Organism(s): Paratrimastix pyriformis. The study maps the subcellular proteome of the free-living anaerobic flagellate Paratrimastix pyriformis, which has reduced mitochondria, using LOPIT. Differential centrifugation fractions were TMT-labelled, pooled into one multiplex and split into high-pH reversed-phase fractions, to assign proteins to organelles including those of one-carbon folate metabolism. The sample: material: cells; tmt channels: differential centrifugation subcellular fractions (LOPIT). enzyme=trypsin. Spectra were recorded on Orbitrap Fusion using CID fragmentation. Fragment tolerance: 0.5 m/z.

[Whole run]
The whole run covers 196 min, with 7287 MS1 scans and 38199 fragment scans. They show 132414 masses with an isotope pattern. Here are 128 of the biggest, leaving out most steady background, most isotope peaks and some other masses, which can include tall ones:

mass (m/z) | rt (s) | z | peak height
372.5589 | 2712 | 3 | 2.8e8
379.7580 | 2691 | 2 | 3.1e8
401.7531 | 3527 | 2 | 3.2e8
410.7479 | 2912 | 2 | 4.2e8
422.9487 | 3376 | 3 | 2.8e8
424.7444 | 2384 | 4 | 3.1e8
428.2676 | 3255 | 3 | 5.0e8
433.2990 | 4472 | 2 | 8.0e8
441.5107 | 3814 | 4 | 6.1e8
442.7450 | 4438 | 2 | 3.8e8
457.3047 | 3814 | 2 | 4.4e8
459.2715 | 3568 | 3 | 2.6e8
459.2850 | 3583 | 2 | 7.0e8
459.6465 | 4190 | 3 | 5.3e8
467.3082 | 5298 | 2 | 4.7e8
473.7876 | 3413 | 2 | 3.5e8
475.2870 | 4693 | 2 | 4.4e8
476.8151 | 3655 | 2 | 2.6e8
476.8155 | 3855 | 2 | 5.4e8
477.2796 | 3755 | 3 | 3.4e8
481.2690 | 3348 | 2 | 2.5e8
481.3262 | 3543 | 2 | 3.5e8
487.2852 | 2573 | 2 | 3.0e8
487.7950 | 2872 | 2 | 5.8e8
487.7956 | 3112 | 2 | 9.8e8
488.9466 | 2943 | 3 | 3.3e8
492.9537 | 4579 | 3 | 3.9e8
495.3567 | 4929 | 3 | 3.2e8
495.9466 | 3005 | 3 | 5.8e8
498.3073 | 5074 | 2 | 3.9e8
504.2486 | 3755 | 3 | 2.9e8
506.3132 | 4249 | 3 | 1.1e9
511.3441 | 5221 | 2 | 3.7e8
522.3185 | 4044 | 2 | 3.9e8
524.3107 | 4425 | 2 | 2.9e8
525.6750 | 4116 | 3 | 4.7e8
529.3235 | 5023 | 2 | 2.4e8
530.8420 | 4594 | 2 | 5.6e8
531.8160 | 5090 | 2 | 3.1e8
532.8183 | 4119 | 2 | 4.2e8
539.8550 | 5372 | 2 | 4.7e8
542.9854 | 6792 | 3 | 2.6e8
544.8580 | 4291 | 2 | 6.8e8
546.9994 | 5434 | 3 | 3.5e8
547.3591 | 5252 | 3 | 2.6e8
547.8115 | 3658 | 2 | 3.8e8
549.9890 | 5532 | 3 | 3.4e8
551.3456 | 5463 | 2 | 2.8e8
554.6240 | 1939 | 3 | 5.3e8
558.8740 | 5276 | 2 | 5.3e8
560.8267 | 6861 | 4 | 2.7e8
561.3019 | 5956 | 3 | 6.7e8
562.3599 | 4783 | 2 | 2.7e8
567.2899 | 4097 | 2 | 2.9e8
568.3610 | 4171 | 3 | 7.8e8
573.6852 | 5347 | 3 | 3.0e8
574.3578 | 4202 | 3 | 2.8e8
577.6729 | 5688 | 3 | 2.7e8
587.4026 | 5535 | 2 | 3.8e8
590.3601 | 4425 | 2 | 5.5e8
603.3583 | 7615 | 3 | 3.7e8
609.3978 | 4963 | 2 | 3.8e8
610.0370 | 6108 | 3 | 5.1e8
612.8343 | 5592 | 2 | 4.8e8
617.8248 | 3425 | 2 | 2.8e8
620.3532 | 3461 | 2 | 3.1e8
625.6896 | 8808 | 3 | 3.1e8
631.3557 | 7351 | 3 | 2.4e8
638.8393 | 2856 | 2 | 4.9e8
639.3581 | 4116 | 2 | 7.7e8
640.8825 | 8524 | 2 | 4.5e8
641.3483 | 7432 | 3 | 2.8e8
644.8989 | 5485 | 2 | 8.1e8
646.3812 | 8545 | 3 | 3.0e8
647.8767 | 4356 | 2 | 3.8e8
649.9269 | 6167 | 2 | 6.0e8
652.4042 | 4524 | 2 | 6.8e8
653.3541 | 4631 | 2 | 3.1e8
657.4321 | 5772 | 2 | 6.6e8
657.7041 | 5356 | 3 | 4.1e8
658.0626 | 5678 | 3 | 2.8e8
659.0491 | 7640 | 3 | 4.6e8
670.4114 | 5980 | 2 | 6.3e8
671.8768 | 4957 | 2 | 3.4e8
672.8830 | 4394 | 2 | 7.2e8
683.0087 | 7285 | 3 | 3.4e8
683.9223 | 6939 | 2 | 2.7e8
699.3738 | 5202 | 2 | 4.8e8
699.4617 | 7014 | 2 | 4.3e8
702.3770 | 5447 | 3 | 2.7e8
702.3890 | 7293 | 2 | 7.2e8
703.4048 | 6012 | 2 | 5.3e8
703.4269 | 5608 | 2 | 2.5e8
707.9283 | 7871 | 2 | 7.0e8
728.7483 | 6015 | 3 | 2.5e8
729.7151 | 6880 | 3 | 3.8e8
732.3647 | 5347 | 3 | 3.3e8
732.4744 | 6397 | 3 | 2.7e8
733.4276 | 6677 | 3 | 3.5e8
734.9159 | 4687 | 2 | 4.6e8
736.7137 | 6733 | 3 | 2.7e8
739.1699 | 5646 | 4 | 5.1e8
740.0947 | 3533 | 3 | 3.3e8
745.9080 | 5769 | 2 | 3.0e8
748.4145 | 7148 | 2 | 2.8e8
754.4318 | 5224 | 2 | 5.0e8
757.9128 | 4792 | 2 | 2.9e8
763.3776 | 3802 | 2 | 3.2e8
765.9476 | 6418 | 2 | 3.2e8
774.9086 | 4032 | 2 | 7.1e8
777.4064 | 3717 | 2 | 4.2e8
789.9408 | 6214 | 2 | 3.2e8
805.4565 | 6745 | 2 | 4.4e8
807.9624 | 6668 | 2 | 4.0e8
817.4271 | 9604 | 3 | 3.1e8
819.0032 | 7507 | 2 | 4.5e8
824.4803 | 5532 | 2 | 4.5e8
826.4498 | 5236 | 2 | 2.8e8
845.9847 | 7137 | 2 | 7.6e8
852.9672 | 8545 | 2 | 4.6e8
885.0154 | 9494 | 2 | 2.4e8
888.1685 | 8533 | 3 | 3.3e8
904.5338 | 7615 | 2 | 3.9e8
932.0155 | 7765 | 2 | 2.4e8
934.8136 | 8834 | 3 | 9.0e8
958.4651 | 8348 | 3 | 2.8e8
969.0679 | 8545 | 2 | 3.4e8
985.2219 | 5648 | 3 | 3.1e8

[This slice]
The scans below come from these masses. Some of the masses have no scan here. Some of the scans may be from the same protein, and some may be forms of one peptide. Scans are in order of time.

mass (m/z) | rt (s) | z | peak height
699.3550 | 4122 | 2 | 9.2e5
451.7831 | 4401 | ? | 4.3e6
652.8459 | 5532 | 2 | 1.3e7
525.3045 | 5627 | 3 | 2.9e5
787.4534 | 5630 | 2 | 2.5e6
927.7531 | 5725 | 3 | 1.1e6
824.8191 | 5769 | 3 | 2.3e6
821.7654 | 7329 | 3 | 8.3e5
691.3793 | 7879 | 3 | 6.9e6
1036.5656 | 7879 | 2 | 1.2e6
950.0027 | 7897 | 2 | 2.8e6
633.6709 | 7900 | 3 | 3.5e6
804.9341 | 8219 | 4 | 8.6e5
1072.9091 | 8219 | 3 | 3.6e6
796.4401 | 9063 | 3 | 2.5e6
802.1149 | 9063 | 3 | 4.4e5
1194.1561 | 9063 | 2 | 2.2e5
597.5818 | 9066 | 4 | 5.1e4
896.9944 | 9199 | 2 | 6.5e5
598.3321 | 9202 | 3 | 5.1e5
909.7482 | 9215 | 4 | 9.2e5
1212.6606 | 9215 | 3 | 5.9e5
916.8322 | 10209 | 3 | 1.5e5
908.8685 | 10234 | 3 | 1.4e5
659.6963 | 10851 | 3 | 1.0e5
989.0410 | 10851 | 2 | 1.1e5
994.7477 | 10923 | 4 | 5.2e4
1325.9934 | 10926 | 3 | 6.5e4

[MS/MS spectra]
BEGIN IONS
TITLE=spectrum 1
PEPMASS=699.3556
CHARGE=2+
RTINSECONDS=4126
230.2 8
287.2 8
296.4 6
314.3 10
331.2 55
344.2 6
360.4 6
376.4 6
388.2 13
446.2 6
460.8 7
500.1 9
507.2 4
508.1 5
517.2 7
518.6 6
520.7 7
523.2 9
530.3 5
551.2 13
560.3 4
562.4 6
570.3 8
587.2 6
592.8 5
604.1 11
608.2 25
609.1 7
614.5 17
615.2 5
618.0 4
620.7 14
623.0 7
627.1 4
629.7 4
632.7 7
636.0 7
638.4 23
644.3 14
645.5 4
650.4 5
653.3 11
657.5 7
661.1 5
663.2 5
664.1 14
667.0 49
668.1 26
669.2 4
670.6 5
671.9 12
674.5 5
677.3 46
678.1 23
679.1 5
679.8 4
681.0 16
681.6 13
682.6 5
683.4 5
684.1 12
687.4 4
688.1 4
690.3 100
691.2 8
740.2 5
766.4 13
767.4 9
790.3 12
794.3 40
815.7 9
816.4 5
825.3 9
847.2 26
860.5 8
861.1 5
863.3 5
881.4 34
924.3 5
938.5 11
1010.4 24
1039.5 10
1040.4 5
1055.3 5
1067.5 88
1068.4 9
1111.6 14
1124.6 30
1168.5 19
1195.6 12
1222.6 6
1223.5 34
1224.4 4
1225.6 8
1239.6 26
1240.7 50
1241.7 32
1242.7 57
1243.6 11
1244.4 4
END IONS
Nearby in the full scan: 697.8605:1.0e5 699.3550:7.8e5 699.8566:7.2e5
Ion assignments: 287.2 is b1 | 331.2 is y3 | 388.2 is b2 | 517.2 is y5 | 523.2 is a3 | 551.2 is b3 | 587.2 is y6-NH3 | 608.2 is b4 | 609.1 is b4 isotope | 690.3 is precursor-H2O++ | 766.4 is a5 | 790.3 is y7 | 794.3 is b5 | 881.4 is b6 | 938.5 is b7 | 1010.4 is y9 | 1039.5 is a8 | 1067.5 is b8 | 1068.4 is b8 isotope | 1111.6 is y10 | 1124.6 is b9 | 1195.6 is a10 | 1223.5 is b10 | 1224.4 is b10 isotope
Interpretation: [+229.1629]-GTYGWSGEGVR
Estimated confidence: very high

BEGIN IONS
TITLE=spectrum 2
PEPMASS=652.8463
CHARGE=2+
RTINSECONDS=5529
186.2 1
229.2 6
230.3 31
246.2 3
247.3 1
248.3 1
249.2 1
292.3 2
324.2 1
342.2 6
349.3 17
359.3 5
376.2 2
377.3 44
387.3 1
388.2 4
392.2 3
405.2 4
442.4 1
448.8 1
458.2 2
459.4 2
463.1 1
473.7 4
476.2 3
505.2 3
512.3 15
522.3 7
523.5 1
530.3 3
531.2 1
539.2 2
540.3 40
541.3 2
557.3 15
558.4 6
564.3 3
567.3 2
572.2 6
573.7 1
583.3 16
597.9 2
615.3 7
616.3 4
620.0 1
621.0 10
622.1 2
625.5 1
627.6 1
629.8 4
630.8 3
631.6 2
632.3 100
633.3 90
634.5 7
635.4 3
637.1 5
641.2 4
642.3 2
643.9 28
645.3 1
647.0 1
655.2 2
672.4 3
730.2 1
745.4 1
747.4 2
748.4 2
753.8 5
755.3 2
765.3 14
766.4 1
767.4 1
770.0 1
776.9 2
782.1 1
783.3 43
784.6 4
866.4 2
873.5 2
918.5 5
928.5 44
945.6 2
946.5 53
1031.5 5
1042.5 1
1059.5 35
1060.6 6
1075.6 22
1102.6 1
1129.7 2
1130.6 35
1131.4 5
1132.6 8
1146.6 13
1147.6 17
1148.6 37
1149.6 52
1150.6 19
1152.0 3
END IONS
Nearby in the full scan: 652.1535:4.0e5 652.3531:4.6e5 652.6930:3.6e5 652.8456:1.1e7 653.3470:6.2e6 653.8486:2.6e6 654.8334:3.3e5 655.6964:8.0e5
Ion assignments: 246.2 is y2 | 342.2 is y3-NH3 | 349.3 is a1 | 359.3 is y3 | 377.3 is b1 | 505.2 is y4-NH3 | 512.3 is a2 | 540.3 is b2 | 541.3 is b2 isotope | 643.9 is precursor-H2O++ | 747.4 is y6-H2O | 765.3 is y6 | 783.3 is b4 | 928.5 is y7 | 946.5 is b5 | 1031.5 is a6 | 1059.5 is b6 | 1060.6 is b6 isotope | 1130.6 is b7 | 1131.4 is b7 isotope
Interpretation: [+229.1629]-FYDQYLAR
Estimated confidence: very high

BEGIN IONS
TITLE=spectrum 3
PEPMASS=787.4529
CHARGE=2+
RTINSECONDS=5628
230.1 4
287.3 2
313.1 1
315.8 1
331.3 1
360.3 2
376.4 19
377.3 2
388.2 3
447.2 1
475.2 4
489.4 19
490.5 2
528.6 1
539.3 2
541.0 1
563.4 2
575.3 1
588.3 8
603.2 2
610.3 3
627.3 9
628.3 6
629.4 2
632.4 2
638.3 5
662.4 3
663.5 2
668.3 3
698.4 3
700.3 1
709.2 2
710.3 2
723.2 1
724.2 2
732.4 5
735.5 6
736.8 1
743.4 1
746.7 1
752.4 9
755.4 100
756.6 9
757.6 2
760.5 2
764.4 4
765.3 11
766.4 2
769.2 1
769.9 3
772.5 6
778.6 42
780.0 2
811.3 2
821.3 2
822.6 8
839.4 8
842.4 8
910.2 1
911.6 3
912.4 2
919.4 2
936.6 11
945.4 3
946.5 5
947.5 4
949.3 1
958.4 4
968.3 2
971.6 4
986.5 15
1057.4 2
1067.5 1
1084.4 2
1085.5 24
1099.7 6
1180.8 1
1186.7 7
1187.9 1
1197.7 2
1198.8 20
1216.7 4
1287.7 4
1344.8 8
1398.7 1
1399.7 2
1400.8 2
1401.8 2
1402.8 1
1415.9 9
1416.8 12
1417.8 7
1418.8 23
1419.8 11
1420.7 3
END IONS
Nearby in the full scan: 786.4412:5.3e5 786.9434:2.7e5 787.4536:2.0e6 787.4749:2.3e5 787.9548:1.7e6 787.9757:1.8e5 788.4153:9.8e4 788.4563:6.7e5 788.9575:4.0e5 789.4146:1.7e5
Ion assignments: 287.3 is b1 | 376.4 is y1 | 377.3 is y1 isotope | 388.2 is b2 | 475.2 is b3 | 489.4 is y2 | 490.5 is y2 isotope | 588.3 is y3 | 610.3 is a4 | 638.3 is b4 | 752.4 is b5 | 778.6 is precursor-H2O++ | 822.6 is y5 | 839.4 is b6 | 936.6 is y6 | 986.5 is b7 | 1085.5 is b8 | 1099.7 is y7 | 1186.7 is y8 | 1187.9 is y8 isotope | 1198.8 is b9 | 1287.7 is y9
Interpretation: [+229.1629]-GTSYNSFVLK[+229.1629]
Estimated confidence: very high

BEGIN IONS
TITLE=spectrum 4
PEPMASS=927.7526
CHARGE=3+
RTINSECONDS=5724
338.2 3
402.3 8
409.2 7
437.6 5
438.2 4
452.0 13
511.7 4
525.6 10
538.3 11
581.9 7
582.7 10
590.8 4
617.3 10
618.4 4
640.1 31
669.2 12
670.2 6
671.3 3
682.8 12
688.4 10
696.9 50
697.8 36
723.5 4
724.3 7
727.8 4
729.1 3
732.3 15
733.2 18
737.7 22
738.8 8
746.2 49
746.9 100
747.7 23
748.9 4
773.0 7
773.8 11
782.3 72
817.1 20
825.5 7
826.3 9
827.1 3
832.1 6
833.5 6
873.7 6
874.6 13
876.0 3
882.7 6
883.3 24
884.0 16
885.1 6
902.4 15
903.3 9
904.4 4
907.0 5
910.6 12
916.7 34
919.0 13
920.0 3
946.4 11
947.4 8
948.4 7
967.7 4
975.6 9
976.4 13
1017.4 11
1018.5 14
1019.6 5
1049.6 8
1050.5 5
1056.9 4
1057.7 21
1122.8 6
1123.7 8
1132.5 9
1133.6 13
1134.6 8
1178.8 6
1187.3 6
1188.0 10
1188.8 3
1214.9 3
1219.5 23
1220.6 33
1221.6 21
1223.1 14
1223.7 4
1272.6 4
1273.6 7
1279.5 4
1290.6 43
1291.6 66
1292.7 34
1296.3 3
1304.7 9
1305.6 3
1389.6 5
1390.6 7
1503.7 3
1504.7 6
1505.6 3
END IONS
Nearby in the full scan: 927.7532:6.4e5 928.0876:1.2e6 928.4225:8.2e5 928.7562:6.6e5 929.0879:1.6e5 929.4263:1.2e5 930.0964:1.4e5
Ion assignments: 338.2 is y2 | 402.3 is b5++ | 409.2 is y3 | 452.0 is b6++ | 525.6 is b7++ | 538.3 is y4 | 582.7 is b8++ | 617.3 is b3 | 618.4 is b3 isotope | 640.1 is b9++ | 669.2 is y5 | 670.2 is y5 isotope | 696.9 is b10++ | 746.2 is b4 or b11++ | 782.3 is b12++ | 825.5 is b13++ | 883.3 is b14++ | 902.4 is b6 | 903.3 is b6 isotope | 946.4 is y7 | 947.4 is y7 isotope | 975.6 is b16++ | 1017.4 is y8 | 1018.5 is y18++ | 1049.6 is b7 | 1050.5 is b7 isotope | 1056.9 is b17++ | 1132.5 is y9 | 1219.5 is y10 | 1290.6 is y11 | 1389.6 is y12 | 1503.7 is y13
Interpretation: [+229.1629]-YSHEGVFNDNVASDANYMEAYR
Estimated confidence: very high

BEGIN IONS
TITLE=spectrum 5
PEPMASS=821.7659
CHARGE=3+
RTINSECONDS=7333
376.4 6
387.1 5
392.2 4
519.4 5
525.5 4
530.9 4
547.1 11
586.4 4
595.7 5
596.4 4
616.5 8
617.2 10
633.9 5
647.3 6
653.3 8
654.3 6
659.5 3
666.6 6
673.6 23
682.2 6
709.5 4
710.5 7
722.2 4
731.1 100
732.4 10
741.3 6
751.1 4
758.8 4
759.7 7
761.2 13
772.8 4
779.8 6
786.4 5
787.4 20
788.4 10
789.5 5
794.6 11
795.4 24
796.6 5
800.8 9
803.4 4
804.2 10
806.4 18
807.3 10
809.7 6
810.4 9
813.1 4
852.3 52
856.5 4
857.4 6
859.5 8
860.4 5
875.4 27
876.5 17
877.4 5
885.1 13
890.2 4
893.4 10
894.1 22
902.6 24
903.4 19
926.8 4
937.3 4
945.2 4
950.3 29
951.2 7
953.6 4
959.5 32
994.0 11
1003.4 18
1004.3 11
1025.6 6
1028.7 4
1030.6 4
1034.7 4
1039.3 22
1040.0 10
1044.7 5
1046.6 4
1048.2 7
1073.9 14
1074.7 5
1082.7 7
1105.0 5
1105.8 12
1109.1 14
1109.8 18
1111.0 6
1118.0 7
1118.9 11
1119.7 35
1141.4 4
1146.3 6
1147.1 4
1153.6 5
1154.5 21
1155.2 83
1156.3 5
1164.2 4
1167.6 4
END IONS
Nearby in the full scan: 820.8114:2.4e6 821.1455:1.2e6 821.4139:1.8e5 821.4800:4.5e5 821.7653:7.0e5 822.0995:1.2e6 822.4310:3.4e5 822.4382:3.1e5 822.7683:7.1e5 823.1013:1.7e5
Ion assignments: 387.1 is y3 | 519.4 is b3 | 547.1 is y4 | 616.5 is y10++ | 617.2 is b7++ | 647.3 is b4 | 673.6 is b8++ | 731.1 is b9++ | 732.4 is a5 | 761.2 is y6 | 787.4 is b10++ | 795.4 is y11++ | 852.3 is y12++ or b11++ | 875.4 is b6 | 876.5 is b6 isotope | 893.4 is b12-H2O++ | 902.6 is b12++ | 959.5 is b13++ | 1003.4 is y8 | 1004.3 is y8 isotope | 1039.3 is b14++ | 1118.9 is b15++ | 1154.5 is b16++
Interpretation: [+229.1629]-AFAQLDK[+229.1629]LDIETIC[+57.0215]C[+57.0215]AH
Estimated confidence: very high

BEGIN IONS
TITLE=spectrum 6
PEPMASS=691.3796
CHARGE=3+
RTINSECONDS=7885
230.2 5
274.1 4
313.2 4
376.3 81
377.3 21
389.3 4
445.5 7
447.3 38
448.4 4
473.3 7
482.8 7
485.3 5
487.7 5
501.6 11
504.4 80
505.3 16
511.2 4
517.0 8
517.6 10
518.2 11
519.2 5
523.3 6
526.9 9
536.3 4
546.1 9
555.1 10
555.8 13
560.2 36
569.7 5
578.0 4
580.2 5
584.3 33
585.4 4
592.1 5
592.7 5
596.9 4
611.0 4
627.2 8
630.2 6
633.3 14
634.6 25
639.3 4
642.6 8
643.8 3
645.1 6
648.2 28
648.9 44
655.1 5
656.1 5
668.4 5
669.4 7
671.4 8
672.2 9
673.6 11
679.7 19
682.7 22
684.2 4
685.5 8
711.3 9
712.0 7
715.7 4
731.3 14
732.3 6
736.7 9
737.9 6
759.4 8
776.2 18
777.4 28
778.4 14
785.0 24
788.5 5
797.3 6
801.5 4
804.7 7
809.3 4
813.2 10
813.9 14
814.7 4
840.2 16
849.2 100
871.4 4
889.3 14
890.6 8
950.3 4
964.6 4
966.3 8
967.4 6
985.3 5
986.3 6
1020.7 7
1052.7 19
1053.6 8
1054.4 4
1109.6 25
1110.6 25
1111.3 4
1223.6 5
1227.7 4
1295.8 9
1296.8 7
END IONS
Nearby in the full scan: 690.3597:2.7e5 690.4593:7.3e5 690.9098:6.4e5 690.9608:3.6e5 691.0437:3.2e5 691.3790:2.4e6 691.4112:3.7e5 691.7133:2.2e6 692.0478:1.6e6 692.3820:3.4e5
Ion assignments: 376.3 is y1 | 377.3 is y1 isotope | 447.3 is y2 | 448.4 is y2 isotope | 485.3 is b3 | 504.4 is y3 | 505.3 is y3 isotope | 526.9 is b8++ | 555.8 is b9++ | 584.3 is b4 | 585.4 is b4 isotope | 633.3 is y4 | 642.6 is y10++ | 648.2 is b10++ | 671.4 is y11++ | 711.3 is b12-H2O++ | 731.3 is b5 | 732.3 is b5 isotope | 759.4 is y6-H2O | 776.2 is b13-H2O++ | 777.4 is y6 | 778.4 is y6 isotope | 785.0 is b13++ | 788.5 is b6 | 813.9 is b14++ | 840.2 is b15-H2O++ | 849.2 is b15++ | 889.3 is b7 | 1020.7 is y8 | 1052.7 is b8 | 1053.6 is b8 isotope | 1109.6 is b9 | 1295.8 is b10 | 1296.8 is b10 isotope
Interpretation: [+229.1629]-LAAVFGTYGWSGEGAK[+229.1629]
Estimated confidence: very high

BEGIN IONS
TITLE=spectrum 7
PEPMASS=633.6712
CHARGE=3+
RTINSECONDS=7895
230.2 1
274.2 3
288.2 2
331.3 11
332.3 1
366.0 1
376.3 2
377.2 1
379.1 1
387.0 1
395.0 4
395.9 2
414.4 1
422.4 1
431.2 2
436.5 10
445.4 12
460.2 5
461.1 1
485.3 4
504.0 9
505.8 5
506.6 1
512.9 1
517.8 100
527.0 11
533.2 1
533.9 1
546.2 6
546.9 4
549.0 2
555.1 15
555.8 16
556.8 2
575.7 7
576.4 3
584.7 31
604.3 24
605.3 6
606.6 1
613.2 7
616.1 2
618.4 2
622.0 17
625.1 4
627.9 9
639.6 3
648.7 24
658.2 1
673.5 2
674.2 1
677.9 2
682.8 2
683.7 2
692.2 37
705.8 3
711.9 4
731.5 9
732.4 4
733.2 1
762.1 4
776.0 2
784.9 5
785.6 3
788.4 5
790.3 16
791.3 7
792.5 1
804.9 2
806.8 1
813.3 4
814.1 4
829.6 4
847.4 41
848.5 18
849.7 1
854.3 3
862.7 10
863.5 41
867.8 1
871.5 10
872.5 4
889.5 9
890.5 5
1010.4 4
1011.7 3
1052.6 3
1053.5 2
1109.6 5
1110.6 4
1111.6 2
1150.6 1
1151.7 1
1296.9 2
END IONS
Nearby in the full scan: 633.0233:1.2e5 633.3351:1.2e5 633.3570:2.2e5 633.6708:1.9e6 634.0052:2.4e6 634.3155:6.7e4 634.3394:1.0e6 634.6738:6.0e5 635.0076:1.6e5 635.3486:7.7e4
Relative to scan 1, this peptide measures about 501.30 Da heavier. Shared peaks include scan 1's y3, y7 and y9. Moved by the same mass: scan 1's b1 to 788.4 (b6 here), b2 to 889.5 (b7 here), b3 to 1052.6 (b8 here), b4 to 1109.6 (b9 here).
Ion assignments: 274.2 is y2 | 331.3 is y3 | 445.4 is b7++ | 460.2 is y4 | 461.1 is y4 isotope | 485.3 is b3 | 505.8 is y9++ | 517.8 is b8-H2O++ | 527.0 is b8++ | 555.8 is b9++ | 584.7 is y11++ | 604.3 is y6 | 605.3 is y6 isotope | 627.9 is precursor-H2O+++ | 648.7 is b10++ | 682.8 is b11-H2O++ | 692.2 is b11++ | 731.5 is b5 | 732.4 is b5 isotope | 776.0 is b13-H2O++ | 784.9 is b13++ | 788.4 is b6 | 790.3 is y7 | 791.3 is y7 isotope | 847.4 is y8 | 848.5 is y8 isotope | 862.7 is b15++ | 871.5 is b7-H2O | 872.5 is b7-H2O isotope | 889.5 is b7 | 890.5 is b7 isotope | 1010.4 is y9 | 1052.6 is b8 | 1109.6 is b9 | 1110.6 is b9 isotope
Interpretation: [+229.1629]-LAAVFGTYGWSGEGVR
Estimated confidence: very high

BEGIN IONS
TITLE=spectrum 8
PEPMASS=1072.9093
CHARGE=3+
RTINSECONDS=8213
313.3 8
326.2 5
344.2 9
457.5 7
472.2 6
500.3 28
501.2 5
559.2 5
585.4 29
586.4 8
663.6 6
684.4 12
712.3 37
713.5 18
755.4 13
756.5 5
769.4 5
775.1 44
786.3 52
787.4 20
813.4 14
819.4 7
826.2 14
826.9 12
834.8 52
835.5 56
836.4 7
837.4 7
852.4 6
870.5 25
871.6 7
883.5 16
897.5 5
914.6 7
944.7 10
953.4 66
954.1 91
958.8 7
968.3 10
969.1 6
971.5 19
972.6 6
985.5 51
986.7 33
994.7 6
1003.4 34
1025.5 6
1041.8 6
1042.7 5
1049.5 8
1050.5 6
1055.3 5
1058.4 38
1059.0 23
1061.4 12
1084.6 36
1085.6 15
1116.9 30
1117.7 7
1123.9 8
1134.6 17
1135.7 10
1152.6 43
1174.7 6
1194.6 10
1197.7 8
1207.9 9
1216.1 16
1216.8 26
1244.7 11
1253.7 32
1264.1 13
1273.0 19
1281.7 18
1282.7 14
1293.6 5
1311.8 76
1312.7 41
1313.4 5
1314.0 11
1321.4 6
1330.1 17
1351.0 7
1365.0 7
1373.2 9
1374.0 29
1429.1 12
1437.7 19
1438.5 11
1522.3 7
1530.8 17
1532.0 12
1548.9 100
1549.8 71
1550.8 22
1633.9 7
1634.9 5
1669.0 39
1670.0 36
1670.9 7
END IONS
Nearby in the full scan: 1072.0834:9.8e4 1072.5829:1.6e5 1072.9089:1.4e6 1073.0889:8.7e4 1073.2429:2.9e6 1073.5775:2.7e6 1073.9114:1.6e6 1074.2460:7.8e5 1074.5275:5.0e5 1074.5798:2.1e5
Ion assignments: 326.2 is b3-H2O | 344.2 is b3 | 472.2 is b4 | 500.3 is y4 | 501.2 is y4 isotope | 559.2 is b5 | 712.3 is y6 | 769.4 is b7-NH3 | 775.1 is y14++ | 786.3 is b7 | 787.4 is b7 isotope | 813.4 is y7 | 826.2 is b13-H2O++ | 834.8 is b13++ | 852.4 is y8-H2O | 870.5 is y8 | 871.6 is y8 isotope | 883.5 is b14++ | 897.5 is b8-NH3 | 914.6 is b8 | 944.7 is y15-H2O++ | 953.4 is y15++ | 958.8 is y24+++ | 968.3 is b9-NH3 or b16++ | 971.5 is y9 | 972.6 is y9 isotope | 985.5 is b9 | 986.7 is b9 isotope | 1003.4 is y16++ | 1025.5 is y26+++ | 1084.6 is b10 | 1085.6 is b10 isotope | 1116.9 is y18++ | 1123.9 is b18++ | 1134.6 is y10 | 1135.7 is y10 isotope | 1194.6 is b11-H2O | 1216.1 is y20++ | 1273.0 is y21++ | 1281.7 is y11 | 1282.7 is y11 isotope | 1293.6 is b12-H2O | 1311.8 is b12 | 1312.7 is b12 isotope | 1330.1 is y22++ | 1373.2 is y23++ | 1437.7 is y24++ | 1548.9 is y14 | 1549.8 is y14 isotope | 1669.0 is b13 | 1670.0 is b13 isotope
Interpretation: [+42.0106]-TTVQSNLQAVQVK[+229.1629]PGLFYTGTPDPDLR
Estimated confidence: very high

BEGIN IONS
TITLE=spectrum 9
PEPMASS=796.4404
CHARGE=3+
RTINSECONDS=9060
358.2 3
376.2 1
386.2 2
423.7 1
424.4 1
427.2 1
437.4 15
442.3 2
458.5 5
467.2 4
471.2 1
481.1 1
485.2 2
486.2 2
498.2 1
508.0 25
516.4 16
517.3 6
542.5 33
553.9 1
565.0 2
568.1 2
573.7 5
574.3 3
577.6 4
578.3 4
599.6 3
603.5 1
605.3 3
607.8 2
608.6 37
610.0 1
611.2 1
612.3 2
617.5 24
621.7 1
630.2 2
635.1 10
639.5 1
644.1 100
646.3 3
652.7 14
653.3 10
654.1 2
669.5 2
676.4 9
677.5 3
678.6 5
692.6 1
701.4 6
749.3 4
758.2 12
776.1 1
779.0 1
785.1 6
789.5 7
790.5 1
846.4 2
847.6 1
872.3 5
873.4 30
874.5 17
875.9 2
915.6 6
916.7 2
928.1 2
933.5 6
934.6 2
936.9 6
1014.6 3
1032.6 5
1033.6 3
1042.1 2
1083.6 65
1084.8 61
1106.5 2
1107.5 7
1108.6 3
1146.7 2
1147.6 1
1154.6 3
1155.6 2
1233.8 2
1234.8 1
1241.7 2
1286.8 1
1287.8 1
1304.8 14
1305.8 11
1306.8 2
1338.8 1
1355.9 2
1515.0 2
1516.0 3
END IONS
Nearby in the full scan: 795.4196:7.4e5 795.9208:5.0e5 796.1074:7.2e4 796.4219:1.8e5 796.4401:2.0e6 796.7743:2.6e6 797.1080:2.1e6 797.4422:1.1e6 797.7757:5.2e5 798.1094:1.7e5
Ion assignments: 437.4 is y7++ | 516.4 is y4 | 517.3 is y4 isotope | 542.5 is y9++ | 605.3 is b3 | 608.6 is b10-H2O++ | 617.5 is b10++ | 644.1 is b11-H2O++ | 652.7 is b11++ | 676.4 is b4 | 677.5 is b4 isotope | 678.6 is y12++ | 701.4 is b12++ | 758.2 is b13++ | 789.5 is b5 | 790.5 is b5 isotope | 872.3 is b15++ | 873.4 is y7 | 874.5 is y7 isotope | 915.6 is b7-H2O | 916.7 is b7-H2O isotope | 933.5 is b7 | 934.6 is b7 isotope | 1032.6 is b8 | 1033.6 is b8 isotope | 1083.6 is y9 | 1154.6 is y10 | 1155.6 is y10 isotope | 1233.8 is b10 | 1234.8 is b10 isotope | 1304.8 is b11 | 1305.8 is b11 isotope | 1355.9 is y12 | 1515.0 is b13
Interpretation: [+229.1629]-LVYALGSVNSAPLPMEPIMR
Estimated confidence: very high

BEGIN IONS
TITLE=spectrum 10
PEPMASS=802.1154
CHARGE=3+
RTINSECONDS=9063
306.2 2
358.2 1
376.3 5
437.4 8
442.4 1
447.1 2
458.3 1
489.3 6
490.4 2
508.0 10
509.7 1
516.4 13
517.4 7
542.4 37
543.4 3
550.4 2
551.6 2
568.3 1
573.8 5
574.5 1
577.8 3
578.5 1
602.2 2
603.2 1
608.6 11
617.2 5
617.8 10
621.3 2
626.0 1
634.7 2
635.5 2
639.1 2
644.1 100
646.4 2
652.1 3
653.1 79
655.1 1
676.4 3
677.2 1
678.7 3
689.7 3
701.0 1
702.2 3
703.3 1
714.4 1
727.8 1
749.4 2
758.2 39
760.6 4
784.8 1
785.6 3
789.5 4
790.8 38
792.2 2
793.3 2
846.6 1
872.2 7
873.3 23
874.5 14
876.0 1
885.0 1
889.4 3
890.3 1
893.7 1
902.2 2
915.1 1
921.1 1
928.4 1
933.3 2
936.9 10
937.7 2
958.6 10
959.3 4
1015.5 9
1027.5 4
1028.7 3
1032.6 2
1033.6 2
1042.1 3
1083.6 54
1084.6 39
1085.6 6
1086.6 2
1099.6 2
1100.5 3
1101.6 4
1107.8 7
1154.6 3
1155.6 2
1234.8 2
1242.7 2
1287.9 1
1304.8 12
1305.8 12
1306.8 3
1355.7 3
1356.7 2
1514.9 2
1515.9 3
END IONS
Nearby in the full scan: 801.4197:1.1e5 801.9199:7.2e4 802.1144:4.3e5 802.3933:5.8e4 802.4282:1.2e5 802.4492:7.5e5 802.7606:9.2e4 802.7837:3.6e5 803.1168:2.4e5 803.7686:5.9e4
Ion assignments: 516.4 is y4 | 608.6 is b10-H2O++ | 617.8 is b10++ | 644.1 is b11-H2O++ | 653.1 is b11++ | 676.4 is b4 | 758.2 is b13++ | 789.5 is b5 | 889.4 is y7 | 890.3 is y7 isotope | 1032.6 is b8 | 1099.6 is y9 | 1304.8 is b11 | 1305.8 is b11 isotope | 1514.9 is b13
Interpretation: [+229.1629]-LVYALGSVNSAPLPM[+15.9949]EPIMR as its M+1 isotope
Estimated confidence: low

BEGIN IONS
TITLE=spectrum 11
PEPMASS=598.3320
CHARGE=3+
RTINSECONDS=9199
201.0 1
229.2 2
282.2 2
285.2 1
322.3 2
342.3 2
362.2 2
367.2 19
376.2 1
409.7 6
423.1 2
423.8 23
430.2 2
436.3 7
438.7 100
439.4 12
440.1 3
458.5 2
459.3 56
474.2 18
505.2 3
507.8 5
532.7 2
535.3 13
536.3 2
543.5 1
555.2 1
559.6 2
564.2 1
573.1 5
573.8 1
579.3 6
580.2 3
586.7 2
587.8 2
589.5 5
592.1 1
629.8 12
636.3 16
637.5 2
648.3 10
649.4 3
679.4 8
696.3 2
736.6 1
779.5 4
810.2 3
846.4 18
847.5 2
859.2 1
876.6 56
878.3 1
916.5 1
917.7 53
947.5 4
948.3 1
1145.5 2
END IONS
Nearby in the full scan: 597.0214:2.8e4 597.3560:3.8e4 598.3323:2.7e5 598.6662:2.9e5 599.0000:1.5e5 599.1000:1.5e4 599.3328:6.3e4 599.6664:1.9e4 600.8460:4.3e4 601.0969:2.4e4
Ion assignments: 367.2 is b4++ | 423.8 is b5++ | 436.3 is y3 | 438.7 is y7++ | 459.3 is b6++ | 474.2 is y8++ | 505.2 is b2 | 507.8 is b7++ | 535.3 is y4 | 536.3 is y4 isotope | 579.3 is y10++ | 629.8 is b9++ | 636.3 is b3 | 648.3 is y5 | 649.4 is y5 isotope | 679.4 is b10++ | 779.5 is y6 | 810.2 is b12++ | 846.4 is b5 | 847.5 is b5 isotope | 876.6 is y7 | 917.7 is b6 | 947.5 is y8
Interpretation: [+229.1629]-FQMPLAPMIVNFR
Estimated confidence: very high

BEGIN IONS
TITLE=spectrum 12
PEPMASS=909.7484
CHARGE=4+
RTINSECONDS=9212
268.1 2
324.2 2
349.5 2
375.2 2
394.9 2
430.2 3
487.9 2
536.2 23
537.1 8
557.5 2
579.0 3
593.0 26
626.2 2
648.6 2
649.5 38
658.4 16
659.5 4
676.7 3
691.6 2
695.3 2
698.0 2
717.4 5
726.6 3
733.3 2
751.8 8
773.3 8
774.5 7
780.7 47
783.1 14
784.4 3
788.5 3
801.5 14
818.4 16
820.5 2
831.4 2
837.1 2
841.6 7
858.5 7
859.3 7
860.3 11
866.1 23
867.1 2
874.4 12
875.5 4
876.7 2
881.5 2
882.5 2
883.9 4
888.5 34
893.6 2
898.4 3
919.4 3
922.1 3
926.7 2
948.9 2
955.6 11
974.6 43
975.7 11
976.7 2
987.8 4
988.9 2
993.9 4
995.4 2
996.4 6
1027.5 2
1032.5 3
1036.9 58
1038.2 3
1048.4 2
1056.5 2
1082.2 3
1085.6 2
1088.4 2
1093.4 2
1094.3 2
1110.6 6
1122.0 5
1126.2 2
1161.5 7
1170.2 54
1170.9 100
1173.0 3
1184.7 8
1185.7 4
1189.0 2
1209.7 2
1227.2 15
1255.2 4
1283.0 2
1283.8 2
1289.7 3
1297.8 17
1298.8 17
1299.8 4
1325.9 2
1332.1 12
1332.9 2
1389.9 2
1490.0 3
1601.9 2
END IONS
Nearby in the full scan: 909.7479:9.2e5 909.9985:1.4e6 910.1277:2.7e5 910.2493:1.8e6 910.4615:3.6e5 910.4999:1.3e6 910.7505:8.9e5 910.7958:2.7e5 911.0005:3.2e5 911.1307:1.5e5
Ion assignments: 536.2 is b8++ | 557.5 is b3 | 593.0 is b9++ | 649.5 is b10++ | 658.4 is y6 | 659.5 is y6 isotope | 717.4 is b4 | 773.3 is y7 | 780.7 is y22+++ | 783.1 is b13++ | 788.5 is b5 | 818.4 is y23+++ | 874.4 is y8 | 875.5 is y8 isotope | 888.5 is y25+++ | 974.6 is b7 | 975.7 is b7 isotope | 1036.9 is y19++ | 1048.4 is b17++ | 1170.2 is y22++ | 1184.7 is b9 | 1185.7 is b9 isotope | 1289.7 is b22++ | 1297.8 is b10 | 1298.8 is b10 isotope | 1332.1 is y25++ | 1490.0 is b26++
Interpretation: [+229.1629]-ITLC[+57.0215]AADPILPGLPYNRPALSDALTDPSVLSR
Estimated confidence: very high

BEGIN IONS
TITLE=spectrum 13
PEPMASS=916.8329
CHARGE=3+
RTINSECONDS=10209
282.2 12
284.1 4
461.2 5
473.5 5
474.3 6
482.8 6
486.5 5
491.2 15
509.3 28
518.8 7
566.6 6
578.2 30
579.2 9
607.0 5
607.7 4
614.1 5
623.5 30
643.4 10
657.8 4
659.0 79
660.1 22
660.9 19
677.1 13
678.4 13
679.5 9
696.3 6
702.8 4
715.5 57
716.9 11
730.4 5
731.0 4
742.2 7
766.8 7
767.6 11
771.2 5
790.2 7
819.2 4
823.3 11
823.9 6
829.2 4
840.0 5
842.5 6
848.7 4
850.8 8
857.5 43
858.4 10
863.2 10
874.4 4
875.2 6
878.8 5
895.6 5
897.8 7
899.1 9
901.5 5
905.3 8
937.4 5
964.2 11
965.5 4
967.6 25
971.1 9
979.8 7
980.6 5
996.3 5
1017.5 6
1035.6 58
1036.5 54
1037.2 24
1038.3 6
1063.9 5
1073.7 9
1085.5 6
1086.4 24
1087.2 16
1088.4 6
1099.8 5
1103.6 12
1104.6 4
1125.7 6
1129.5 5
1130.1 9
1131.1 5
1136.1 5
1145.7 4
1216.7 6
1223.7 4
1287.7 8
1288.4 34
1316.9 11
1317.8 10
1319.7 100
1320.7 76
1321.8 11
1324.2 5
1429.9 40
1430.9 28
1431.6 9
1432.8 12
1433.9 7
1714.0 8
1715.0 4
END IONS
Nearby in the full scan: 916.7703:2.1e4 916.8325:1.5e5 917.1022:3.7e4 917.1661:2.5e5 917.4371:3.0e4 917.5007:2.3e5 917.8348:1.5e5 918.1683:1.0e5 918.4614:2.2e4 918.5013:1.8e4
Ion assignments: 474.3 is y4-NH3 | 491.2 is y4 | 578.2 is y5 | 579.2 is y5 isotope | 623.5 is b10++ | 659.0 is b11++ | 677.1 is y6 | 715.5 is b12++ | 716.9 is y13++ | 857.5 is y16++ | 863.2 is b6 | 937.4 is y8 | 971.1 is b17-H2O++ | 1017.5 is b8-H2O | 1035.6 is b8 | 1086.4 is b19++ | 1130.1 is b20++ | 1287.7 is b23++ | 1316.9 is b11 | 1317.8 is b11 isotope | 1319.7 is y12 | 1320.7 is y12 isotope | 1429.9 is b12 | 1430.9 is b12 isotope | 1432.8 is y13 | 1433.9 is y13 isotope | 1714.0 is y16 | 1715.0 is y16 isotope
Interpretation: [+229.1629]-FMVAGQTAPLAIPADVFLVSC[+57.0215]GVR
Estimated confidence: very high

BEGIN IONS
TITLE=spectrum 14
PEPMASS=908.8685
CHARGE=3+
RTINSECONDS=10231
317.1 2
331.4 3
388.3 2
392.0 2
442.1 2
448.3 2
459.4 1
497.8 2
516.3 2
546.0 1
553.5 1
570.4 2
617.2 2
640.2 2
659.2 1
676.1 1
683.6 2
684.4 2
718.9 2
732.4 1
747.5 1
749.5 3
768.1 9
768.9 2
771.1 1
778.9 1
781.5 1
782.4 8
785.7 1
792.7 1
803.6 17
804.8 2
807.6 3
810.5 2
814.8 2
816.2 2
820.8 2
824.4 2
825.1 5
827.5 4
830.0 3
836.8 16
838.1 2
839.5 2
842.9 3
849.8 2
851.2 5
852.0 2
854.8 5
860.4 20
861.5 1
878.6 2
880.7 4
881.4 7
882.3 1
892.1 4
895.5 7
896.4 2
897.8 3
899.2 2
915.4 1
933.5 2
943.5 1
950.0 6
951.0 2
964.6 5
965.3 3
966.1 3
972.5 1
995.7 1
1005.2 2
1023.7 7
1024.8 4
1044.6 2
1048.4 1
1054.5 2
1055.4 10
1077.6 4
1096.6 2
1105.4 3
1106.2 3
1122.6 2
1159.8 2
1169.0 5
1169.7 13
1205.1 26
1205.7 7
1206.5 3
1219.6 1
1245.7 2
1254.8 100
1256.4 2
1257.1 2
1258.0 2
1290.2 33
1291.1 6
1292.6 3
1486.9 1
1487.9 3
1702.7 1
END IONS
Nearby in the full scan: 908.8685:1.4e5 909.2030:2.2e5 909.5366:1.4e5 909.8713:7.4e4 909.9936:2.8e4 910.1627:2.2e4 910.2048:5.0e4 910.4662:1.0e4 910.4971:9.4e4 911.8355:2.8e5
Ion assignments: 317.1 is y3 | 768.1 is b13++ | 782.4 is b6 | 810.5 is y8-NH3 | 827.5 is y8 | 895.5 is b7 | 896.4 is b7 isotope | 964.6 is y9 | 1023.7 is b8 | 1024.8 is b8 isotope | 1077.6 is y10 | 1205.1 is b21++ | 1290.2 is b23++
Interpretation: [+229.1629]-LVGAIVIQPDDLALIHPLTQAVAQ
Estimated confidence: very high

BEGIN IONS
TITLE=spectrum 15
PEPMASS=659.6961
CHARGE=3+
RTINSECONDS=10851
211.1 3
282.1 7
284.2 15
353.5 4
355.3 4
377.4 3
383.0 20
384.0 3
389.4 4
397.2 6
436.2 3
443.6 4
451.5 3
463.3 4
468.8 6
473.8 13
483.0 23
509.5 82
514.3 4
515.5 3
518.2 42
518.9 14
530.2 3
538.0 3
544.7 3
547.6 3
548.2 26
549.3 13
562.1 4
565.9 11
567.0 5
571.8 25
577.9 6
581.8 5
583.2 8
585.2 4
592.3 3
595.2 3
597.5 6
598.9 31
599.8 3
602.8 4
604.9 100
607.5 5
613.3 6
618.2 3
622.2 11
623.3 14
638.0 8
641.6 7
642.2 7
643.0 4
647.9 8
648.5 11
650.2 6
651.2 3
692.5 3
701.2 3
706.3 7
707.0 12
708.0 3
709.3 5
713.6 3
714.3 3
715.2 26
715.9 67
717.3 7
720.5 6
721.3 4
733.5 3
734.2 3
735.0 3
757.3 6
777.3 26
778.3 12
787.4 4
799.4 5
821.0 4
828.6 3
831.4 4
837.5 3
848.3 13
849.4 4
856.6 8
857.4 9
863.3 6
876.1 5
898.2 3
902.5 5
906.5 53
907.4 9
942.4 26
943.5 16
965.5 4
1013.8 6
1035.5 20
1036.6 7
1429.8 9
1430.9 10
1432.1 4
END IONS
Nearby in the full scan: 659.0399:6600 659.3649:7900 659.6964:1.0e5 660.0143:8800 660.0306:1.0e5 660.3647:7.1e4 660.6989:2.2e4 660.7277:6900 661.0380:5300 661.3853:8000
Compared with scan 13, this peptide measures about 771.41 Da lighter. Recurring here: scan 13's b6, b8, b10++, b12 and b12++. Moved by the same mass: that scan's y12 to 548.2 (y5 here), y16 to 942.4 (y9 here).
Ion assignments: 377.4 is b1 | 483.0 is b7++ | 509.5 is b8-H2O++ | 518.2 is b8++ | 530.2 is y5-H2O | 548.2 is y5 | 607.5 is b3 | 623.3 is b10++ | 715.9 is b12++ | 848.3 is b15-H2O++ | 857.4 is b15++ | 863.3 is b6 | 906.5 is b16++ | 942.4 is y9 | 943.5 is y9 isotope | 1035.5 is b8 | 1036.6 is b8 isotope | 1429.8 is b12
Interpretation: [+229.1629]-FMVAGQTAPLAIPADVF
Estimated confidence: high

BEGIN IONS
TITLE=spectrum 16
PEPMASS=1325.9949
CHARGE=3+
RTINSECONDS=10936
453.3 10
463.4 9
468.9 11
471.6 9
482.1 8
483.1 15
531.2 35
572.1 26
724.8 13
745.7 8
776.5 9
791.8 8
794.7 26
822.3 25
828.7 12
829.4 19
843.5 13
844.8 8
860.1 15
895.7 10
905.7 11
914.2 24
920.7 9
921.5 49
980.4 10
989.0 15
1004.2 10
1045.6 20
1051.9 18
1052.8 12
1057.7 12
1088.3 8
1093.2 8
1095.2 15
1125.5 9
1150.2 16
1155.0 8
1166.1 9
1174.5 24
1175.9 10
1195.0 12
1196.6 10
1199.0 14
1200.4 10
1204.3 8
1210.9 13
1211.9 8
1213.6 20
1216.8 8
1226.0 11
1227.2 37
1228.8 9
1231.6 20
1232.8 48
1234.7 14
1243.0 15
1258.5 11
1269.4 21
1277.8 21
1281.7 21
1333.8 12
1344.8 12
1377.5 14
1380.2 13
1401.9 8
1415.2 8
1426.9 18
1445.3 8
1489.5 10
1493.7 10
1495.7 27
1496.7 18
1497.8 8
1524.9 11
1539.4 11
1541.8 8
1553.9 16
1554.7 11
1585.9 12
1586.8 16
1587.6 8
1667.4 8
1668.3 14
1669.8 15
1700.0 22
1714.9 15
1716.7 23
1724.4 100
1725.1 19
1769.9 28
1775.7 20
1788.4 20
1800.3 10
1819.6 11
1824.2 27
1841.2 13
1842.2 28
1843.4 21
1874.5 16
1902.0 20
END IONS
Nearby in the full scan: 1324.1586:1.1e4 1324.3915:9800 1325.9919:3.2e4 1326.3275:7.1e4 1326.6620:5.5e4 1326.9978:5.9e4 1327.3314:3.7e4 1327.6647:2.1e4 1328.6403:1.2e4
Ion assignments: 531.2 is y5 | 843.5 is y8 | 1045.6 is y10 | 1174.5 is y11 | 1213.6 is y12-H2O | 1231.6 is y12 | 1401.9 is b24++ | 1495.7 is y14 | 1496.7 is y14 isotope | 1585.9 is b12 | 1716.7 is y33++ | 1769.9 is b14
Interpretation: [+229.1629]-QWSTQPELETGVALAYVSAYGYTGEMAQAIAEGVR
Estimated confidence: high

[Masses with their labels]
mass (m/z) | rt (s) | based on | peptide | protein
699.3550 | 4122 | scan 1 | [+229.1629]-GTYGWSGEGVR | Flavo-diiron protein FprA1 (A0ABQ8UF57)
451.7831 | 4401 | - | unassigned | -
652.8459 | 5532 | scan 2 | [+229.1629]-FYDQYLAR | Flavo-diiron protein FprA1 (A0ABQ8UF57)
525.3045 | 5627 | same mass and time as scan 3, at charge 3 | [+229.1629]-GTSYNSFVLK[+229.1629] | Flavo-diiron protein FprA1 (A0ABQ8UF57)
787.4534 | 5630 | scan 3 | [+229.1629]-GTSYNSFVLK[+229.1629] | Flavo-diiron protein FprA1 (A0ABQ8UF57)
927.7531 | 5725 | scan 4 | [+229.1629]-YSHEGVFNDNVASDANYMEAYR | Flavo-diiron protein FprA1 (A0ABQ8UF57)
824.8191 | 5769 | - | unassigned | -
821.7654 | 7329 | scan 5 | [+229.1629]-AFAQLDK[+229.1629]LDIETIC[+57.0215]C[+57.0215]AH | Flavo-diiron protein FprA1 (A0ABQ8UF57)
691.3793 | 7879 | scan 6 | [+229.1629]-LAAVFGTYGWSGEGAK[+229.1629] | Flavo-diiron protein FprA1 (A0ABQ8UF57)
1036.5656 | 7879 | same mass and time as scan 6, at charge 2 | [+229.1629]-LAAVFGTYGWSGEGAK[+229.1629] | Flavo-diiron protein FprA1 (A0ABQ8UF57)
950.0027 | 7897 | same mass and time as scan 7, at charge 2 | [+229.1629]-LAAVFGTYGWSGEGVR | Flavo-diiron protein FprA1 (A0ABQ8UF57)
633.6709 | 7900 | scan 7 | [+229.1629]-LAAVFGTYGWSGEGVR | Flavo-diiron protein FprA1 (A0ABQ8UF57)
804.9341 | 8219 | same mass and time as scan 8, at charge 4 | [+42.0106]-TTVQSNLQAVQVK[+229.1629]PGLFYTGTPDPDLR | Flavo-diiron protein FprA1 (A0ABQ8UF57)
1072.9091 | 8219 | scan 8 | [+42.0106]-TTVQSNLQAVQVK[+229.1629]PGLFYTGTPDPDLR | Flavo-diiron protein FprA1 (A0ABQ8UF57)
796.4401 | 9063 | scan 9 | [+229.1629]-LVYALGSVNSAPLPMEPIMR | Flavo-diiron protein FprA1 (A0ABQ8UF57)
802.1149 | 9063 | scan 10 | [+229.1629]-LVYALGSVNSAPLPM[+15.9949]EPIMR as its M+1 isotope (only a guess) | Flavo-diiron protein FprA1 (A0ABQ8UF57), if the peptide is right
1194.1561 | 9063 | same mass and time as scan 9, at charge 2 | [+229.1629]-LVYALGSVNSAPLPMEPIMR | Flavo-diiron protein FprA1 (A0ABQ8UF57)
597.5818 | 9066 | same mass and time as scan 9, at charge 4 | [+229.1629]-LVYALGSVNSAPLPMEPIMR | Flavo-diiron protein FprA1 (A0ABQ8UF57)
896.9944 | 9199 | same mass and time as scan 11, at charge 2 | [+229.1629]-FQMPLAPMIVNFR | Flavo-diiron protein FprA1 (A0ABQ8UF57)
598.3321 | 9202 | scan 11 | [+229.1629]-FQMPLAPMIVNFR | Flavo-diiron protein FprA1 (A0ABQ8UF57)
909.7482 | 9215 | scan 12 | [+229.1629]-ITLC[+57.0215]AADPILPGLPYNRPALSDALTDPSVLSR | Flavo-diiron protein FprA1 (A0ABQ8UF57)
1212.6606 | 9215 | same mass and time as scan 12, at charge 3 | [+229.1629]-ITLC[+57.0215]AADPILPGLPYNRPALSDALTDPSVLSR | Flavo-diiron protein FprA1 (A0ABQ8UF57)
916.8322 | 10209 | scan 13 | [+229.1629]-FMVAGQTAPLAIPADVFLVSC[+57.0215]GVR | Flavo-diiron protein FprA1 (A0ABQ8UF57)
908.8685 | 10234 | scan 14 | [+229.1629]-LVGAIVIQPDDLALIHPLTQAVAQ | Flavo-diiron protein FprA1 (A0ABQ8UF57)
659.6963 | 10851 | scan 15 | [+229.1629]-FMVAGQTAPLAIPADVF | Flavo-diiron protein FprA1 (A0ABQ8UF57)
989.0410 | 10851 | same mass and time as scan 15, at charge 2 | [+229.1629]-FMVAGQTAPLAIPADVF | Flavo-diiron protein FprA1 (A0ABQ8UF57)
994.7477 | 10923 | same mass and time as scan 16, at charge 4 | [+229.1629]-QWSTQPELETGVALAYVSAYGYTGEMAQAIAEGVR | Flavo-diiron protein FprA1 (A0ABQ8UF57)
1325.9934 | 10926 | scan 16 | [+229.1629]-QWSTQPELETGVALAYVSAYGYTGEMAQAIAEGVR | Flavo-diiron protein FprA1 (A0ABQ8UF57)

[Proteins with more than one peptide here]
- Scans 1, 2, 3, 4, 5, 6, 7, 8, 9, 11, 12, 13, 14, 15 and 16: 15 peptides of Flavo-diiron protein FprA1 (PAPYR_9608, A0ABQ8UF57). These scans cover residues 2-28, 39-48, 63-70, 181-202, 219-235, 252-286, 350-365, 377-389, 784-799, 952-983, 1031-1050, 1155-1178 and 1300-1323 of its 1335 residues. Scan 10 may belong here too.